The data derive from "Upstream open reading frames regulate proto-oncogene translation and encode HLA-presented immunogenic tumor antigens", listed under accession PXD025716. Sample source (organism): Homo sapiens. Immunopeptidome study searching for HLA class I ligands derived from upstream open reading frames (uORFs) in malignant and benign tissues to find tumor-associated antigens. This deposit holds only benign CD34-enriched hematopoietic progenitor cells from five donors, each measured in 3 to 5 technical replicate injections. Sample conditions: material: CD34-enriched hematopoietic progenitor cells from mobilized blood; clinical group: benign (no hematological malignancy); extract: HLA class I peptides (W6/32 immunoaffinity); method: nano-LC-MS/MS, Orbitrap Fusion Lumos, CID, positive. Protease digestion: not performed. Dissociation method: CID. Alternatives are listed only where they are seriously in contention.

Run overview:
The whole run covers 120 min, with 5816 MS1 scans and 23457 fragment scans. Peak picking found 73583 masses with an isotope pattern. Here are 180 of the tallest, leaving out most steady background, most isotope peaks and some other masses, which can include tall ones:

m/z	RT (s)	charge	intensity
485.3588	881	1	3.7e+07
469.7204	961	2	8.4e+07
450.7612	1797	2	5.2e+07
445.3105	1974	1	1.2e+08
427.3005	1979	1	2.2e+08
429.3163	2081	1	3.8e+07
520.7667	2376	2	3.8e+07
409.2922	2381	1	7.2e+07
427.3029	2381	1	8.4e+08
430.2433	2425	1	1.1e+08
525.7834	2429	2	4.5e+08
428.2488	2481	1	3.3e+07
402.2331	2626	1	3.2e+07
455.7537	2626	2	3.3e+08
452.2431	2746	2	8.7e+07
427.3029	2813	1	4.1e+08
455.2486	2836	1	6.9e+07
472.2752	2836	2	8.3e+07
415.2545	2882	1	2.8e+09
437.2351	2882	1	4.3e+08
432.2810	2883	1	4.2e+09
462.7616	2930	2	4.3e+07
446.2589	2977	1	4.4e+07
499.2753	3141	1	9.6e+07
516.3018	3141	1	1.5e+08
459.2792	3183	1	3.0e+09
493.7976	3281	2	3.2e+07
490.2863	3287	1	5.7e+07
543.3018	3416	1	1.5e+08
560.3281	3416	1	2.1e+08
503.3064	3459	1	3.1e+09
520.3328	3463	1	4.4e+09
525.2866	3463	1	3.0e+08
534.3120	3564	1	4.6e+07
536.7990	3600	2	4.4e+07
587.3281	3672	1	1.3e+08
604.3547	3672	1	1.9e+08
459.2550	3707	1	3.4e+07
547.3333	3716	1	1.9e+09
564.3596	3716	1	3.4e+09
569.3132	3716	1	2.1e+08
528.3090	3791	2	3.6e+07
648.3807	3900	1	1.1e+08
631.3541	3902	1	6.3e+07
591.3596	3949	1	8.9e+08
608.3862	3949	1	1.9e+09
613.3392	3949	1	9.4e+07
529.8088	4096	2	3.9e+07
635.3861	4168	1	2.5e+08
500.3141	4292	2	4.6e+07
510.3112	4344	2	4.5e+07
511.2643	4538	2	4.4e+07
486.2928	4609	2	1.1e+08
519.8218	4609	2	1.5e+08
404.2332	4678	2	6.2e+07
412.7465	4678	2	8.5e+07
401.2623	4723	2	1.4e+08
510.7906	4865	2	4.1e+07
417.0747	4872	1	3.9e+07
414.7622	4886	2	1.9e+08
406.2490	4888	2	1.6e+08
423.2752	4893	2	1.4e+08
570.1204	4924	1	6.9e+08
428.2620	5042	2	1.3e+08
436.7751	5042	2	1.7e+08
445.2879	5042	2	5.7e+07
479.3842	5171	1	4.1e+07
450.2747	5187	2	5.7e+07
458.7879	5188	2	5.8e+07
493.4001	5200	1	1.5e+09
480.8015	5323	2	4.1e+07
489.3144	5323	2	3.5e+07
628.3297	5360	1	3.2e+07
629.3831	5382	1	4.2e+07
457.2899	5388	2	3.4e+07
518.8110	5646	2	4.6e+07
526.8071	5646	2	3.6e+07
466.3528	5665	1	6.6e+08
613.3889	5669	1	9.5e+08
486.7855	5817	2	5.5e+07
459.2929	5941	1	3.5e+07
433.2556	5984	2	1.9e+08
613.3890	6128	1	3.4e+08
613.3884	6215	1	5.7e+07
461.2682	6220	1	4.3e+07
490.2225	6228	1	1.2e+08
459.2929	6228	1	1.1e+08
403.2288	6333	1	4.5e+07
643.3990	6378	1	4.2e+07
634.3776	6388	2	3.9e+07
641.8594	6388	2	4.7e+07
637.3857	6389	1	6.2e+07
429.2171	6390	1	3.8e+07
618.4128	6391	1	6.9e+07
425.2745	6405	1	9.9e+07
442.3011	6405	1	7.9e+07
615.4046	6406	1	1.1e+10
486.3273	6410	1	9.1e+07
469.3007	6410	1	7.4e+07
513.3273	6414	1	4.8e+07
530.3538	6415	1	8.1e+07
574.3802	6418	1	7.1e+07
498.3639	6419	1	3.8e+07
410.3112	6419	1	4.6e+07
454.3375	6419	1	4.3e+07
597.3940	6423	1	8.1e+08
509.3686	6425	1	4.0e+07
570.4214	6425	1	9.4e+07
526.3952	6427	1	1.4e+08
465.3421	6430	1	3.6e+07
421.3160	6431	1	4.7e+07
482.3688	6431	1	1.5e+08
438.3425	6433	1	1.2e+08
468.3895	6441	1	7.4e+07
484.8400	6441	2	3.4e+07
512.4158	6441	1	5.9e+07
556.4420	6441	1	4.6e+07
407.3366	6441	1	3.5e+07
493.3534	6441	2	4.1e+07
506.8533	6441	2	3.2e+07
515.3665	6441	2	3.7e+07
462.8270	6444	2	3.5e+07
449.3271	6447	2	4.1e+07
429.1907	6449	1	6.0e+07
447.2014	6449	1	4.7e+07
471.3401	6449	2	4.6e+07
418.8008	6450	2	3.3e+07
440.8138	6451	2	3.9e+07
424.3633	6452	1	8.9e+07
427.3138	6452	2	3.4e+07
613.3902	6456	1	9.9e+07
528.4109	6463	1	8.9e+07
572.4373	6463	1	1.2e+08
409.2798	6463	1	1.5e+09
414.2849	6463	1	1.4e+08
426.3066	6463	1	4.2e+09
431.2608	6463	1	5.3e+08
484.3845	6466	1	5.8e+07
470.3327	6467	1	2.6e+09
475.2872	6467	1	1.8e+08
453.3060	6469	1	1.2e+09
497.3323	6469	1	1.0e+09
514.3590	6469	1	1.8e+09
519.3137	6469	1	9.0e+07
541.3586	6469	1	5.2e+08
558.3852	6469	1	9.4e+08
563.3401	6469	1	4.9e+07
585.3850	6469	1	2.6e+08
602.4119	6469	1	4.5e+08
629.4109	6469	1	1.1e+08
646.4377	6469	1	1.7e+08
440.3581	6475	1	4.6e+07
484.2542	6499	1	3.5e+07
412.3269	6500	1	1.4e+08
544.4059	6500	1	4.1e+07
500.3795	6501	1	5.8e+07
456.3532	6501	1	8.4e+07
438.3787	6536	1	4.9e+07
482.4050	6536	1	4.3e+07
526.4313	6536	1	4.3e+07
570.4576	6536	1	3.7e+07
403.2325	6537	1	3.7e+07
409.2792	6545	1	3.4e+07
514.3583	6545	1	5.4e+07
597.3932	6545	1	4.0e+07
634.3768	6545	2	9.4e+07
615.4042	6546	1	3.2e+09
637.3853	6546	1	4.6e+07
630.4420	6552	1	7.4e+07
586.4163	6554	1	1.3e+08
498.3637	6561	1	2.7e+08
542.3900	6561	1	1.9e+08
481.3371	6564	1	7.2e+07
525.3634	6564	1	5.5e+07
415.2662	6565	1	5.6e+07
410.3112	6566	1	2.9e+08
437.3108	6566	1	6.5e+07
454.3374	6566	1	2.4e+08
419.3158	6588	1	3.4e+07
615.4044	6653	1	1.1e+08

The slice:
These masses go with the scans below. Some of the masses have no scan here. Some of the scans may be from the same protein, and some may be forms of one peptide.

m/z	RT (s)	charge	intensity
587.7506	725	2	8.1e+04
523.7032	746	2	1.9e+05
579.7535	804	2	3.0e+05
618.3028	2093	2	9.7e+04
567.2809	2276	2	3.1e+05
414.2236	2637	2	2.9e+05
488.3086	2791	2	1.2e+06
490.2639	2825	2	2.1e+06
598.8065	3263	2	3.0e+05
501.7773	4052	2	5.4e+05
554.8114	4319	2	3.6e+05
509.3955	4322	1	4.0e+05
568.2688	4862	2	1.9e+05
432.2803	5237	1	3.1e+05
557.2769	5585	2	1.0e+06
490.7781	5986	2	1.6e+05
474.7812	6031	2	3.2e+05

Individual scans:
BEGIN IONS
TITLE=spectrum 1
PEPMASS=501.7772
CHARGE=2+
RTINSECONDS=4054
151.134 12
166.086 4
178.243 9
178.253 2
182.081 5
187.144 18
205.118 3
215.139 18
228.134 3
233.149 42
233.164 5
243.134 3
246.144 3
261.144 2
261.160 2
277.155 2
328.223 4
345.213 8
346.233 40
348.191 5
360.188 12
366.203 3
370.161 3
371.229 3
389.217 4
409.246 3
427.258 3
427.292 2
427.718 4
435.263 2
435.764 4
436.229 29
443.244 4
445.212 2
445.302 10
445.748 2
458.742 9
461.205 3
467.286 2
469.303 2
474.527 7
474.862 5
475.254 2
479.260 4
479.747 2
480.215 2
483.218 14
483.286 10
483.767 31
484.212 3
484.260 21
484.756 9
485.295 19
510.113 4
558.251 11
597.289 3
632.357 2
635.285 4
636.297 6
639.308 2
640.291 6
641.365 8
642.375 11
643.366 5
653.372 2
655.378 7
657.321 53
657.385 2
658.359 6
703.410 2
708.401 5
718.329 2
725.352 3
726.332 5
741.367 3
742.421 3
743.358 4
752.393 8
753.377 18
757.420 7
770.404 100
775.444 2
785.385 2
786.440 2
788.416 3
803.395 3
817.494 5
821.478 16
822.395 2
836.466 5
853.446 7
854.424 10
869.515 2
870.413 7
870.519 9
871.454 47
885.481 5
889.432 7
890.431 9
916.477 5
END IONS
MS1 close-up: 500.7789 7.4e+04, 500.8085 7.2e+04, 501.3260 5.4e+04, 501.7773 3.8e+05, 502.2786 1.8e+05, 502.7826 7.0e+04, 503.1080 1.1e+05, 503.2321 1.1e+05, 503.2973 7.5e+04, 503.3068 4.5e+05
Annotation: 770.404 = b7 | 657.321 = b6 | 871.454 = b8 | 233.149 = y2 | 346.233 = y3 | 187.144 = a2 | 215.139 = b2 | 753.377 = b7-NH3 | 558.251 = b5 | 854.424 = b8-NH3 | 445.302 = y4 | 752.393 = b7-H2O | 853.446 = b8-H2O | 655.378 = y6-H2O | 640.291 = b6-NH3 | 328.223 = y3-H2O | 788.416 = y7 | 427.292 = y4-H2O | 639.308 = b6-H2O
Possible identities:
  TLDNNVLTL (confidence 99%)

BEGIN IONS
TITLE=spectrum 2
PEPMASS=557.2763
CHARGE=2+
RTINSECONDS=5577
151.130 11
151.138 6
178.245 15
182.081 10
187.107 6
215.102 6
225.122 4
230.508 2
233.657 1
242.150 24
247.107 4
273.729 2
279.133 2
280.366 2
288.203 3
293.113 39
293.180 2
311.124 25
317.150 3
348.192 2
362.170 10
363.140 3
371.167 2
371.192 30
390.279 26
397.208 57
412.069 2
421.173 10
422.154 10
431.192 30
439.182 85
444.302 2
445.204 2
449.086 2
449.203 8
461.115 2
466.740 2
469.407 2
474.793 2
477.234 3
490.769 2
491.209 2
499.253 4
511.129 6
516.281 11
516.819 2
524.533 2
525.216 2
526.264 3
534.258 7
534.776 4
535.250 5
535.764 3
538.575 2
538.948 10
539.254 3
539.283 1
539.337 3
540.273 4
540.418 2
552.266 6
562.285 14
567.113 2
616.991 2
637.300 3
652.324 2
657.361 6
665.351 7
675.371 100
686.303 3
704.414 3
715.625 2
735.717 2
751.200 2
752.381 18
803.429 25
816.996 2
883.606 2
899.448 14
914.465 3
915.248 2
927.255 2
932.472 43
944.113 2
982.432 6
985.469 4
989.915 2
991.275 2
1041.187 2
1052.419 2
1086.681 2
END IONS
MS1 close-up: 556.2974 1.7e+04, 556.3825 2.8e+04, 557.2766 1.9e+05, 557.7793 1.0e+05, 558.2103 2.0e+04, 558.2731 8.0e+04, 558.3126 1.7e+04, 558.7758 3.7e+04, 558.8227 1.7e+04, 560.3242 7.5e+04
Annotation: 675.371 = b6 | 439.182 = y3 | 932.472 = b8 | 293.113 = y2-H2O | 431.192 = b4-H2O | 371.192 = int. IQE | 311.124 = y2 | 803.429 = b7 | 242.150 = int. IQ | 752.381 = y6 | 562.285 = b5 | 899.448 = y7 | 421.173 = y3-H2O | 362.170 = b3 | 422.154 = y3-NH3 | 182.081 = y1 | 449.203 = b4 | 665.351 = y5 | 534.258 = y4-H2O | 657.361 = b6-H2O | 552.266 = y4 | 215.102 = b2 | 187.107 = a2 | 914.465 = b8-H2O | 348.192 = int. FSI
Possible identities:
  DVFSIIQEY (confidence 99%)

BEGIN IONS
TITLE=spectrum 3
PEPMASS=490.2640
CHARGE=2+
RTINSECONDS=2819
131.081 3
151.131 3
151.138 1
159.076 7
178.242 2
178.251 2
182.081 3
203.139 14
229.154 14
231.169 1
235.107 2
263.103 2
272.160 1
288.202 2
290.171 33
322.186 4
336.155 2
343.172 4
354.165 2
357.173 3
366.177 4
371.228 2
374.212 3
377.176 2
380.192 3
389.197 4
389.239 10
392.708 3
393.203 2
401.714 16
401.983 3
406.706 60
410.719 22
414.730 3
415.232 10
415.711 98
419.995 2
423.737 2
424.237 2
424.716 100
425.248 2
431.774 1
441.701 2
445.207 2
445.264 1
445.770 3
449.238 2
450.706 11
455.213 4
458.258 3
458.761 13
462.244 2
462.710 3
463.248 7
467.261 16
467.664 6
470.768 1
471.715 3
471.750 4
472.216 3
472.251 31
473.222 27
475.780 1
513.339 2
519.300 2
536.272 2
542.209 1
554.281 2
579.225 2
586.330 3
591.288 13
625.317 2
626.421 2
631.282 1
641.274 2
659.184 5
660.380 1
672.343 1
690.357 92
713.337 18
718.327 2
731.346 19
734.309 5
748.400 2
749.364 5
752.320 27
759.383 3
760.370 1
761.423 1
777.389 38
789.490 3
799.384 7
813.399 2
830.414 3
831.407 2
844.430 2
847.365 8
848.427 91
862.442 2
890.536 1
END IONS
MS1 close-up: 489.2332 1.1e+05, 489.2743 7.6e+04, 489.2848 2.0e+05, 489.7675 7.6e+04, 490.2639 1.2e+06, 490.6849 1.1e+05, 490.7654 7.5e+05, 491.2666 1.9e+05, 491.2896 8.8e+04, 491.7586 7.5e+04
Annotation: 424.716 = b8 2+ | 415.711 = b8-H2O 2+ | 690.357 = b6 | 848.427 = b8 | 777.389 = b7 | 290.171 = y3 | 203.139 = y2 | 591.288 = b5 | 389.239 = y4 | 159.076 = int. SA | 343.172 = b3 | 389.197 = b7 2+ | 131.081 = int. SA-CO | 759.383 = b7-H2O | 380.192 = b7-H2O 2+ | 830.414 = b8-H2O | 371.228 = y4-H2O | 235.107 = int. DF-CO | 263.103 = int. DF | 272.160 = y3-H2O | 672.343 = b6-H2O
Possible identities:
  ARDFTVSAL (confidence 99%)

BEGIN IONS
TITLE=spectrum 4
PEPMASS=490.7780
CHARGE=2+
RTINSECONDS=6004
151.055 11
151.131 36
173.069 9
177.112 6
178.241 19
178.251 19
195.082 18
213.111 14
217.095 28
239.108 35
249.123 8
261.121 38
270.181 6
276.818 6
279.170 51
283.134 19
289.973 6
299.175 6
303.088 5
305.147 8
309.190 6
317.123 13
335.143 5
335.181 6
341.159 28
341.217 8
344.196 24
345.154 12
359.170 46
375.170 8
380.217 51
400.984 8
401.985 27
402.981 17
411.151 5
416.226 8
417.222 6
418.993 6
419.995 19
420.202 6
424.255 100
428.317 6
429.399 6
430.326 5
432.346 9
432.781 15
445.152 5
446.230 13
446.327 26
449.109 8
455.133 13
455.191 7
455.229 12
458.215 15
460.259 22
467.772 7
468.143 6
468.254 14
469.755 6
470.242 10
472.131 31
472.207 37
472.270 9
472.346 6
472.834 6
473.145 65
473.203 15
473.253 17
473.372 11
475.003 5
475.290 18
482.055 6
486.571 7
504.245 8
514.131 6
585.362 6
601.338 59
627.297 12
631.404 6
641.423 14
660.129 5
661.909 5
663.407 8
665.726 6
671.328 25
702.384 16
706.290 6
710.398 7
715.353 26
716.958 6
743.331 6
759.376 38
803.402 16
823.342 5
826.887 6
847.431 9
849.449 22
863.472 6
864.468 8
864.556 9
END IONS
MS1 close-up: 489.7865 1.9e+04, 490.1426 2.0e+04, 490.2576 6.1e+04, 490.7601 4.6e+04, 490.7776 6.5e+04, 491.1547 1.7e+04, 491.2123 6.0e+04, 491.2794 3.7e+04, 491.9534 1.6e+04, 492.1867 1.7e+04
Annotation: 424.255 = b5-CH4SO | 601.338 = b6 | 380.217 = y3 | 279.170 = y2 | 849.449 = b8 | 475.290 = y4-H2O | 702.384 = b7 | 470.242 = b5-H2O | 375.170 = b4 | 663.407 = y6
Possible identities:
  GM[Oxidation]IGLLTFI (confidence 95%)

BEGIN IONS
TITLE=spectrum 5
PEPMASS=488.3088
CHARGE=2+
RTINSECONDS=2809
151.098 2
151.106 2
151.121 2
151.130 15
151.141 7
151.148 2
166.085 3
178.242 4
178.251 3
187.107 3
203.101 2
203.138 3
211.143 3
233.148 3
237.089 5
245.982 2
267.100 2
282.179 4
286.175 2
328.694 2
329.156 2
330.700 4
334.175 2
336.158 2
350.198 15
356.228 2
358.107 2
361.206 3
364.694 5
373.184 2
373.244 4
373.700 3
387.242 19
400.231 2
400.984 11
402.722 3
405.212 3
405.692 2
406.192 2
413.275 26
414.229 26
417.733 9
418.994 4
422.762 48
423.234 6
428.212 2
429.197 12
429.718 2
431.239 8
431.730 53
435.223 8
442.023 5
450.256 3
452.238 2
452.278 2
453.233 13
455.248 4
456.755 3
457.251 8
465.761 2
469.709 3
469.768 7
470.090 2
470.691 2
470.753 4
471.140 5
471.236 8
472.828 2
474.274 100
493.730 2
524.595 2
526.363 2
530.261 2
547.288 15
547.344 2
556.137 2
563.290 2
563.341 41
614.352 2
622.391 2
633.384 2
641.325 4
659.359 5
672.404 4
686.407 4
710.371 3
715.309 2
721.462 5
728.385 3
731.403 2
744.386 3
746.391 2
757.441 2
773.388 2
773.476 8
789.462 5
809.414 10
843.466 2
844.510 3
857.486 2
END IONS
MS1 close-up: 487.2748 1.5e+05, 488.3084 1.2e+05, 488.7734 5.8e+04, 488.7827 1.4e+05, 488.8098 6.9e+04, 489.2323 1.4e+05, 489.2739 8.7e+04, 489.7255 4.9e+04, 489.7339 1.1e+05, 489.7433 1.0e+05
Annotation: 422.762 = b8 2+ | 563.341 = b5 | 413.275 = y4 | 387.242 = b7 2+ | 773.476 = b7 | 282.179 = int. PLA | 330.700 = b6 2+ | 450.256 = b4 | 203.138 = y2 | 844.510 = b8 | 526.363 = y5
Possible identities:
  RGHVLPLAL (confidence 98%)

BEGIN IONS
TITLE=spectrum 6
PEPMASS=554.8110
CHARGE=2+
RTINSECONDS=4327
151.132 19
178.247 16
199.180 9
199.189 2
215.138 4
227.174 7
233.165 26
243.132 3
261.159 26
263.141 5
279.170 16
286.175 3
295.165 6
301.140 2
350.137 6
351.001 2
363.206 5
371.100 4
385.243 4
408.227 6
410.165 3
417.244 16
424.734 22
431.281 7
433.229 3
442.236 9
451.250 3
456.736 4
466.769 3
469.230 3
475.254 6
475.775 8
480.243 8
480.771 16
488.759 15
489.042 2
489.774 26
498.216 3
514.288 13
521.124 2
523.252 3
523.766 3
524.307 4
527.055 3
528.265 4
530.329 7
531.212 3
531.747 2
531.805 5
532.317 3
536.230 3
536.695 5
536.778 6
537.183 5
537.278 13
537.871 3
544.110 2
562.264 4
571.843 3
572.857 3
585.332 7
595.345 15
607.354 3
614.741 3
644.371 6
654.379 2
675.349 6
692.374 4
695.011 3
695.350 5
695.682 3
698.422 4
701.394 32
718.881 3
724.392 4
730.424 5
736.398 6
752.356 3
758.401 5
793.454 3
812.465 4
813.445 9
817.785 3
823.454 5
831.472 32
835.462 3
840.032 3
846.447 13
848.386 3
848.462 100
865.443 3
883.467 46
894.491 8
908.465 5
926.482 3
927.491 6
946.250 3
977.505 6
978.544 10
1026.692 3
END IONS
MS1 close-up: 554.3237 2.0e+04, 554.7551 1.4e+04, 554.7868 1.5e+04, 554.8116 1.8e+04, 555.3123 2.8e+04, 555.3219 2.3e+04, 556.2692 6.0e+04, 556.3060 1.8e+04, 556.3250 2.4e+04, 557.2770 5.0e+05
Annotation: 848.462 = b7 | 701.394 = y6 | 233.165 = a2 | 261.159 = b2 | 424.734 = b7 2+ | 417.244 = y3 | 530.329 = y4 | 408.227 = b3 | 675.349 = b6-NH3 | 977.505 = b8 | 644.371 = y5 | 692.374 = b6 | 562.264 = b5-NH3 | 243.132 = y2-H2O
Possible identities:
  FLFGNIREL (confidence 99%)
Probably co-isolated: LLFERATFL, charge 2, m/z 555.32; its peaks: 227.174 = b2 | 279.170 = y2 | 451.250 = y4 | 607.354 = y5 | 730.424 = b6 | 736.398 = y6 | 831.472 = b7 | 883.467 = y7 | 978.544 = b8

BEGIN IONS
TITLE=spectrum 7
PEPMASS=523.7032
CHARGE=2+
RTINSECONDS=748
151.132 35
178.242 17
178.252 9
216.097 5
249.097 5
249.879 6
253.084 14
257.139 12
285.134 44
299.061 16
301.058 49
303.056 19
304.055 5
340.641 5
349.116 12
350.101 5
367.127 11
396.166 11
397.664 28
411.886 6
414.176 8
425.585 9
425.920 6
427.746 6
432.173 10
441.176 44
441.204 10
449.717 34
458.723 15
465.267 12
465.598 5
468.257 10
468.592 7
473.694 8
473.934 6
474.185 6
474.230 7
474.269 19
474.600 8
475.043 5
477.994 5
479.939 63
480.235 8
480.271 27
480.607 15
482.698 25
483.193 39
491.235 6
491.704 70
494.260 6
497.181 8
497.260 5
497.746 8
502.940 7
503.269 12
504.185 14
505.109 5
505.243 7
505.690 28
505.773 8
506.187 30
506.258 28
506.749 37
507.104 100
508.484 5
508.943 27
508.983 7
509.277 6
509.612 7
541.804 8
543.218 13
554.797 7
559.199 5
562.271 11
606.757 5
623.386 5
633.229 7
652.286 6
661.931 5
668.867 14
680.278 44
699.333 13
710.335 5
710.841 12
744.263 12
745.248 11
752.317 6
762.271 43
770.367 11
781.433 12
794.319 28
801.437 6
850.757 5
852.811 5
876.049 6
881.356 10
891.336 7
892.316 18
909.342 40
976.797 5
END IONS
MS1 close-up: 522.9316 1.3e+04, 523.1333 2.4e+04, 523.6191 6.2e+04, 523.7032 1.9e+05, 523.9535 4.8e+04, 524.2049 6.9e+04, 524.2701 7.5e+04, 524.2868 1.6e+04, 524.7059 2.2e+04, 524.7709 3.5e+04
Annotation: 491.704 = precursor-CH4SO 2+ | 680.278 = b5 | 441.176 = b7 2+ | 285.134 = b2 | 762.271 = y6 | 909.342 = y7 | 794.319 = b6 | 397.664 = b6 2+ | 892.316 = y7-NH3 | 253.084 = y2 | 504.185 = y4 | 543.218 = b4 | 349.116 = y3-H2O | 744.263 = y6-H2O | 257.139 = a2 | 745.248 = y6-NH3 | 367.127 = y3 | 396.166 = b3-H2O | 432.173 = b7-H2O 2+ | 881.356 = b7 | 414.176 = b3 | 633.229 = y5 | 891.336 = y7-H2O | 652.286 = a5 | 340.641 = b5 2+ | 350.101 = y3-NH3
Possible identities:
  HFEEHNSM[Oxidation] (confidence 99%)

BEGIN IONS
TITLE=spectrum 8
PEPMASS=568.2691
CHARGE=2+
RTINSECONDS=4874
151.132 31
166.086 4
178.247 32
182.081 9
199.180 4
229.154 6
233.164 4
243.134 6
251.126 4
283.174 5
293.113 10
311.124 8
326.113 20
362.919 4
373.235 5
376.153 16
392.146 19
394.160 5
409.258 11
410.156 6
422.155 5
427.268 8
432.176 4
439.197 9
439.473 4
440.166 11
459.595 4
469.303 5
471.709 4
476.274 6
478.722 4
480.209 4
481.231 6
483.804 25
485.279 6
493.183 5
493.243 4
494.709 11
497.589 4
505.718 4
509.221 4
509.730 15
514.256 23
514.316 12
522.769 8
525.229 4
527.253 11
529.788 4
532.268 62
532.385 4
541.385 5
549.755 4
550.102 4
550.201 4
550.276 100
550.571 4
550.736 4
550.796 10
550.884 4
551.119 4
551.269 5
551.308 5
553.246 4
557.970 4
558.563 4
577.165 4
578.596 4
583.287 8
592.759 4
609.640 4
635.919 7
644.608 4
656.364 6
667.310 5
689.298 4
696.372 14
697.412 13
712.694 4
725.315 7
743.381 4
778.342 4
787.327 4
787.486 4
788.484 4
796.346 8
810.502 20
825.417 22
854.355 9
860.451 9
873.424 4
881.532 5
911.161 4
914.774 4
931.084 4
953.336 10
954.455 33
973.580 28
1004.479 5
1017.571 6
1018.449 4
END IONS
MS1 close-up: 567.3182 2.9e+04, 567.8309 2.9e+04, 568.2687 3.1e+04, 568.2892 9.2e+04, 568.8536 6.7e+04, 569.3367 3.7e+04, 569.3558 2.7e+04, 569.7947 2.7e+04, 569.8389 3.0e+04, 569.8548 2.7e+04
Annotation: 954.455 = b8 | 825.417 = b7 | 696.372 = b6 | 440.166 = y3 | 293.113 = y2-H2O | 854.355 = y6 | 182.081 = y1 | 311.124 = y2 | 583.287 = b5 | 422.155 = y3-H2O | 553.246 = y4
Possible identities:
  APIDWIEEY (confidence 90%)

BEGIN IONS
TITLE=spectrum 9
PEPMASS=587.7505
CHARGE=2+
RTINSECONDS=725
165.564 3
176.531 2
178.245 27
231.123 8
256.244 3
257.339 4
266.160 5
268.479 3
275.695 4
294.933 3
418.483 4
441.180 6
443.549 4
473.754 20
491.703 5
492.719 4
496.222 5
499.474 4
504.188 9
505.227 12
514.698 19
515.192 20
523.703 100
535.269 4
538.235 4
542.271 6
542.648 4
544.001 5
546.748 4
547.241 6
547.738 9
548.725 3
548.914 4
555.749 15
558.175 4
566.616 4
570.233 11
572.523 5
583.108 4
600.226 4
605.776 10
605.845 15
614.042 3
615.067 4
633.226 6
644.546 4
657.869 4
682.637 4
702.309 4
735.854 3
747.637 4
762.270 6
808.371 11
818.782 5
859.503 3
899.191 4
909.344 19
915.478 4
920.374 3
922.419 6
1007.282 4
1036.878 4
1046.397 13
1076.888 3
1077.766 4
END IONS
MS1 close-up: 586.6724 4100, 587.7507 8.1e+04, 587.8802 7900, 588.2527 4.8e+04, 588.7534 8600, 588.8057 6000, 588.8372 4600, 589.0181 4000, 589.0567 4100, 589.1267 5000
Against scan 7, this peptide measures about 128.09 Da heavier. Recurring here: that scan's y4, y5, y6 and y7. Moved by the same mass, divided by the ion's charge: scan 7's b3 to 542.271 (b4 here), b5 to 808.371 (b6 here), b6 to 922.419 (b7 here), b7 2+ to 505.227 (b8 2+ here).
Annotation: 523.703 = y8 2+ | 515.192 = y8-NH3 2+ | 514.698 = y8-H2O 2+ | 909.344 = y7 | 555.749 = precursor-CH4SO 2+ | 1046.397 = y8 | 505.227 = b8 2+ | 808.371 = b6 | 504.188 = y4 | 542.271 = b4 | 922.419 = b7 | 762.270 = y6 | 633.226 = y5 | 496.222 = b8-H2O 2+ | 266.160 = b2 | 491.703 = y8-CH4SO 2+
Possible identities:
  KHFEEHNSM[Oxidation] (confidence 99%)

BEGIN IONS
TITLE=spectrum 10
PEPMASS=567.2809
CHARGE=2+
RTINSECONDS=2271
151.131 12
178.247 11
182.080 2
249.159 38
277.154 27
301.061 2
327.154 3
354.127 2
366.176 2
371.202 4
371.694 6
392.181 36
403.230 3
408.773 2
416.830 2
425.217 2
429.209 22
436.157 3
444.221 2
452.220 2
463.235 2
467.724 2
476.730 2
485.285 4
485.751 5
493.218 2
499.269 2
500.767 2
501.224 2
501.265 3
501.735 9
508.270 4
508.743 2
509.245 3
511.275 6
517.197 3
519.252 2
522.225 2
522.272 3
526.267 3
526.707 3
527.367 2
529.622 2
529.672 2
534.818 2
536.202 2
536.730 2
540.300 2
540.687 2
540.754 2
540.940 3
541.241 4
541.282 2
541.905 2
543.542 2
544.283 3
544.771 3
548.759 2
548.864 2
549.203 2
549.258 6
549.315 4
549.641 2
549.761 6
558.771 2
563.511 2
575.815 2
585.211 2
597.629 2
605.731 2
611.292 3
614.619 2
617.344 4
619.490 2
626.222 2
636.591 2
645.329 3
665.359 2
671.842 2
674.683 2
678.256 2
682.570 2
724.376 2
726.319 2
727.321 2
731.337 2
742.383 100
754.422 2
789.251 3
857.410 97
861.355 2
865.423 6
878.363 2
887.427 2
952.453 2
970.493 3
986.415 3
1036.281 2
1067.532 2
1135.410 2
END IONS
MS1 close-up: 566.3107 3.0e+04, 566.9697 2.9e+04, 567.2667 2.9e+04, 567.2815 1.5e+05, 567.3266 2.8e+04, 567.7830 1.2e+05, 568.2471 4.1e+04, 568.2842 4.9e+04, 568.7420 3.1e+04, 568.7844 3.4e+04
Annotation: 742.383 = y6 | 857.410 = y7 | 249.159 = a2 | 392.181 = b3 | 277.154 = b2 | 429.209 = y7 2+ | 501.735 = b8 2+ | 371.694 = y6 2+ | 485.751 = y8 2+ | 403.230 = y3 | 970.493 = y8 | 645.329 = y5 | 611.292 = int. PNQRD | 887.427 = b7 | 724.376 = y6-H2O | 731.337 = b6 | 493.218 = b8-NH3 2+ | 444.221 = b7 2+ | 558.771 = precursor-NH3 2+
Possible identities:
  YLDPNQRDL (confidence 99%)
Probably co-isolated: VRTPYTM[Oxidation]SY, charge 2, m/z 567.27; its peaks: 182.080 = y1 | 517.197 = y4 | 617.344 = b5 | 865.423 = b7 | 878.363 = y7 | 952.453 = b8

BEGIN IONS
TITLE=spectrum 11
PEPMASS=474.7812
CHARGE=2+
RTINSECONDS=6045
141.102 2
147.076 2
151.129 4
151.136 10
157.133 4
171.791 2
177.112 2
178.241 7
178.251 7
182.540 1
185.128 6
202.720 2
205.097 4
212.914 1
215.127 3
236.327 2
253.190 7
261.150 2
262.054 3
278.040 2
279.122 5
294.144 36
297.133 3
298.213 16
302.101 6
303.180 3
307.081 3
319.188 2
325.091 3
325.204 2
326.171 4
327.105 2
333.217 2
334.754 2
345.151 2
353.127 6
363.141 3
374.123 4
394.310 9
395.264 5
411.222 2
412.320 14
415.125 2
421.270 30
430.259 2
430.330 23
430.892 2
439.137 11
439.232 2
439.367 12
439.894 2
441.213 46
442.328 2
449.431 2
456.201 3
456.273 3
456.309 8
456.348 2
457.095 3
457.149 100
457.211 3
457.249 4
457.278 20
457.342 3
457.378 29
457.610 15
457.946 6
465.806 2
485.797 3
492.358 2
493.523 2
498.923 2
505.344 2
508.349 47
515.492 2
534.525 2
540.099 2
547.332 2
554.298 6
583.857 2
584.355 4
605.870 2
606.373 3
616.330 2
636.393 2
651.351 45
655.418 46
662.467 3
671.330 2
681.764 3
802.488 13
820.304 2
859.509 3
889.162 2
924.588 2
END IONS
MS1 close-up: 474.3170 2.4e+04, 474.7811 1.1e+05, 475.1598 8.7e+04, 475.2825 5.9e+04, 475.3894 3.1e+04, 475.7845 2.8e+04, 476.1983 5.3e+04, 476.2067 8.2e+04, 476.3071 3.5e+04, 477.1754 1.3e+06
Annotation: 508.349 = b5 | 441.213 = y4 | 655.418 = b6 | 651.351 = y6 | 294.144 = y3 | 298.213 = b3 | 802.488 = b7 | 554.298 = y5 | 185.128 = b2 | 395.264 = b4 | 157.133 = a2 | 859.509 = b8 | 147.076 = y2
Possible identities:
  ALLPIFFGA (confidence 99%)

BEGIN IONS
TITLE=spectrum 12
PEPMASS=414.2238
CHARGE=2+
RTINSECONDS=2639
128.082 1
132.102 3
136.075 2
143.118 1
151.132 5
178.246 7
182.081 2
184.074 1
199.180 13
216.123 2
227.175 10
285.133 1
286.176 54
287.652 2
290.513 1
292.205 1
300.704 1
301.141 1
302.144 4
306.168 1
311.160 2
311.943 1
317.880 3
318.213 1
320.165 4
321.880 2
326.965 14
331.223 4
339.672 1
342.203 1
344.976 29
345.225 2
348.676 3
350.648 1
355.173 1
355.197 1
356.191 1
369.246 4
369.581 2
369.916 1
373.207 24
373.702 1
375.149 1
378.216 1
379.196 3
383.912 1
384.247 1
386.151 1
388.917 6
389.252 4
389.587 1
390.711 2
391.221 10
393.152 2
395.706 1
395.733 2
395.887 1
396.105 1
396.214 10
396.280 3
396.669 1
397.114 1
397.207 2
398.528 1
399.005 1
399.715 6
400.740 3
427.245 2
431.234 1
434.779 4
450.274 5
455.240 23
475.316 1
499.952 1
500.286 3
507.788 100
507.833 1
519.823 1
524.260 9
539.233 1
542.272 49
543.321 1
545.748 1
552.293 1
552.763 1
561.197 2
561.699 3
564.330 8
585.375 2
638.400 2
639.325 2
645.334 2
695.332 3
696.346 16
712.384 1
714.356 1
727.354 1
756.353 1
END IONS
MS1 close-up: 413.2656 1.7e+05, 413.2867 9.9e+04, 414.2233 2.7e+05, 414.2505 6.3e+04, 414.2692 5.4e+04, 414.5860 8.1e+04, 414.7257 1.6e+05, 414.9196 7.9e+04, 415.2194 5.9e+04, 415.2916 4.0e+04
Annotation: 286.176 = y3 | 542.272 = b5 | 373.207 = y4 | 455.240 = b4 | 696.346 = b7 | 524.260 = b5-H2O | 320.165 = b6 2+ | 132.102 = y1 | 348.676 = b7 2+ | 427.245 = a4 | 311.160 = b6-H2O 2+ | 639.325 = b6 | 285.133 = b2 | 355.197 = y4-H2O | 339.672 = b7-H2O 2+
Possible identities:
  FHGISPGL (confidence 99%)

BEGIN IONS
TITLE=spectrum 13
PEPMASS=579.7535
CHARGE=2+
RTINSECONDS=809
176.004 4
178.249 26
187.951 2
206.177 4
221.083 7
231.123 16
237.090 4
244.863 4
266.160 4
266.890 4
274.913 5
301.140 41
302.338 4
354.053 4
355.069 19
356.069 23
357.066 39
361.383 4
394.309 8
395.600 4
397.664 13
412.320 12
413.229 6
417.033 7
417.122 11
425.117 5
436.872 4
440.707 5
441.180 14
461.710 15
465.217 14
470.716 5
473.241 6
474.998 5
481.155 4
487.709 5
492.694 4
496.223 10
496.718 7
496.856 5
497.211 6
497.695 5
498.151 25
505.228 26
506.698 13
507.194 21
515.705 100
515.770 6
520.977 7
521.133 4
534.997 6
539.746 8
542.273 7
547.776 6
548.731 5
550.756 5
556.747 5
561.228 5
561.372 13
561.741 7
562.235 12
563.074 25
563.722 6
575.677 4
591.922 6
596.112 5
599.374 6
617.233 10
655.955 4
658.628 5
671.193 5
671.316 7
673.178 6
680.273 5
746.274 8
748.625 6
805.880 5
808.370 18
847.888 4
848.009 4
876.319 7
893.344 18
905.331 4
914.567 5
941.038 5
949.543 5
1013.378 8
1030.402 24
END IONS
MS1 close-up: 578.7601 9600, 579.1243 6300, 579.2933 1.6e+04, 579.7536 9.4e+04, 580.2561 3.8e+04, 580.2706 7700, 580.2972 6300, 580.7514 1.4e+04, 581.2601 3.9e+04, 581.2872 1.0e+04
Against scan 9, this peptide measures about 15.99 Da lighter. Shared peaks include that scan's b2, b4, b6 and b8 2+. Shifted by that mass, divided by the ion's charge: scan 9's y5 to 617.233, y6 to 746.274, y7 to 893.344, y8 to 1030.402, y8 2+ to 515.705.
Annotation: 515.705 = y8 2+ | 505.228 = b8 2+ | 1030.402 = y8 | 507.194 = y8-NH3 2+ | 893.344 = y7 | 808.370 = b6 | 461.710 = b7 2+ | 506.698 = y8-H2O 2+ | 496.223 = b8-H2O 2+ | 617.233 = y5 | 746.274 = y6 | 1013.378 = y8-NH3 | 542.273 = b4 | 876.319 = y7-NH3 | 496.718 = b8-NH3 2+ | 671.316 = b5 | 413.229 = b3 | 237.090 = y2 | 266.160 = b2
Possible identities:
  KHFEEHNSM (confidence 99%)

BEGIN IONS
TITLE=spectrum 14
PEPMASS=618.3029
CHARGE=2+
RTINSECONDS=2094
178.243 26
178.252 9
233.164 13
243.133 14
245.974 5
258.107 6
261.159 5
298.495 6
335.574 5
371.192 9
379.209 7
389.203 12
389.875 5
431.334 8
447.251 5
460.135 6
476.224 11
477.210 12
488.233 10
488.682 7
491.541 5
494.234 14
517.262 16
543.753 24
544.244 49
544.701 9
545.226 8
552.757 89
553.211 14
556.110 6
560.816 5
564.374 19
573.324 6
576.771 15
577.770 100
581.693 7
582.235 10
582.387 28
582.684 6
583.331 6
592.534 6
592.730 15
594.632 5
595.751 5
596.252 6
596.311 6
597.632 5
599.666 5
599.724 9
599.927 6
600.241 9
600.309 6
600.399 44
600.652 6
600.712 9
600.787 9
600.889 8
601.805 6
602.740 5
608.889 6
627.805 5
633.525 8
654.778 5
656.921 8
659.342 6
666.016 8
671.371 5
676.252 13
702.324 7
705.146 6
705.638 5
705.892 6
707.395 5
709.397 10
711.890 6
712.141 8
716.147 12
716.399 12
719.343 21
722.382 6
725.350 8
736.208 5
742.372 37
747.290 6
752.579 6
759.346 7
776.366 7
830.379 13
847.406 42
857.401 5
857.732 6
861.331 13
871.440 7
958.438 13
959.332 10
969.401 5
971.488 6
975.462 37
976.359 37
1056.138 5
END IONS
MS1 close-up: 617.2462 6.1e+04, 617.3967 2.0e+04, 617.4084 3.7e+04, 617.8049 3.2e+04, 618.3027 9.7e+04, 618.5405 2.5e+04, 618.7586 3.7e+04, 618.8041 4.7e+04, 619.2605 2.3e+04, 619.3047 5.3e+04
Annotation: 552.757 = b10 2+ | 544.244 = b10-NH3 2+ | 847.406 = b8 | 742.372 = y7 | 975.462 = b9 | 543.753 = b10-H2O 2+ | 719.343 = b6 | 517.262 = y5 | 243.133 = y2-H2O | 494.234 = b4 | 830.379 = b8-NH3 | 958.438 = b9-NH3 | 389.203 = y3 | 477.210 = b4-NH3 | 476.224 = b4-H2O | 488.233 = b9 2+ | 371.192 = y3-H2O | 725.350 = y7-NH3 | 759.346 = b7-NH3 | 702.324 = b6-NH3 | 776.366 = b7 | 379.209 = b3 | 857.401 = y8
Possible identities:
  QHLDPQGAQEL (confidence 99%)

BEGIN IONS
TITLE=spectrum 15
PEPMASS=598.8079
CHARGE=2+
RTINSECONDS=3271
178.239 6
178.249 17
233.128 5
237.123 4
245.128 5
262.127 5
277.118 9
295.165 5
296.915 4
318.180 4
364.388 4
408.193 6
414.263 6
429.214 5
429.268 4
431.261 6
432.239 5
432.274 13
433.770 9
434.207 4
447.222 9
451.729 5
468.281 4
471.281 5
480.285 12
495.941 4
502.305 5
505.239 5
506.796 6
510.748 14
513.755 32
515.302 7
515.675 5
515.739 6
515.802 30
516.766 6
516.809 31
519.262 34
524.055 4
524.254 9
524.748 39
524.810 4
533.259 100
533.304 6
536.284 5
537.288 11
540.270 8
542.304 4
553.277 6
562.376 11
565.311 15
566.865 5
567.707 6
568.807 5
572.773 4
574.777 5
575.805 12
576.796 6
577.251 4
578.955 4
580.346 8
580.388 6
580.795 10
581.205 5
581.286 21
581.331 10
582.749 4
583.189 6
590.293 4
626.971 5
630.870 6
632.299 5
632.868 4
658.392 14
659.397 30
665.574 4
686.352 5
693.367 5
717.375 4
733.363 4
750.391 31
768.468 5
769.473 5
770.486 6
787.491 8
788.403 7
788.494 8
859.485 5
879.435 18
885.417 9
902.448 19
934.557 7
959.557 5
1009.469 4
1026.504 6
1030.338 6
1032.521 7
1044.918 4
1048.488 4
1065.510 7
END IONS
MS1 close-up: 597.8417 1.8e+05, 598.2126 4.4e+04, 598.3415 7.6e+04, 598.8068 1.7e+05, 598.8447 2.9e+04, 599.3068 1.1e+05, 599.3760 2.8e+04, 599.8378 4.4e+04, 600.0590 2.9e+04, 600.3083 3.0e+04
Annotation: 533.259 = b9 2+ | 524.748 = b9-NH3 2+ | 513.755 = y8 2+ | 750.391 = y6 | 902.448 = b8 | 879.435 = y7 | 565.311 = y4 | 885.417 = b8-NH3 | 524.254 = b9-H2O 2+ | 447.222 = b4 | 788.403 = b7 | 1065.510 = b9 | 1026.504 = y8 | 429.214 = b4-H2O | 693.367 = y5 | 505.239 = y8-NH3 2+ | 632.299 = b6 | 295.165 = y2 | 451.729 = b8 2+ | 1048.488 = b9-NH3 | 1009.469 = y8-NH3 | 733.363 = y6-NH3 | 590.293 = precursor-NH3 2+ | 318.180 = b3
Possible identities:
  GLFEGQRNYL (confidence 99%)

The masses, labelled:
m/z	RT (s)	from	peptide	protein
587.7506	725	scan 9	KHFEEHNSM[Oxidation]	NUSAP1
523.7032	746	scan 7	HFEEHNSM[Oxidation]	NUSAP1
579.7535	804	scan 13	KHFEEHNSM	NUSAP1
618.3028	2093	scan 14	QHLDPQGAQEL	INTS4
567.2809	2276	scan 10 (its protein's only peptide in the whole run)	YLDPNQRDL	ZNF573 (rests on one peptide)
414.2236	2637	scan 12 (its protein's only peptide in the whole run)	FHGISPGL	ZBTB4 (rests on one peptide)
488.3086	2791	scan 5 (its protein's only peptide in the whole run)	RGHVLPLAL	PUM2 (rests on one peptide)
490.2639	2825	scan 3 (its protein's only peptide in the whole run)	ARDFTVSAL	EIF4A2 (rests on one peptide)
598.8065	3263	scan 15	GLFEGQRNYL	PGM5
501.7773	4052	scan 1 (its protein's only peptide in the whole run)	TLDNNVLTL	PHYH (rests on one peptide)
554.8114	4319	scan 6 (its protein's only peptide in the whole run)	FLFGNIREL	MCF2L2 (rests on one peptide)
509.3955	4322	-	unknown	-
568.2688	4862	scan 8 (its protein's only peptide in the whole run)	APIDWIEEY	ALG2 (rests on one peptide)
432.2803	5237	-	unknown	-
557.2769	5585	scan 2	DVFSIIQEY	TRANK1
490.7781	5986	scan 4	GM[Oxidation]IGLLTFI	CNOT2
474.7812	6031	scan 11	ALLPIFFGA	HM13

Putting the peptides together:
- Scans 7, 9 and 13: 2 peptides of Nucleolar and spindle-associated protein 1 (NUSAP1, Q9BXS6). These scans cover residues 208-216 of its 441 residues.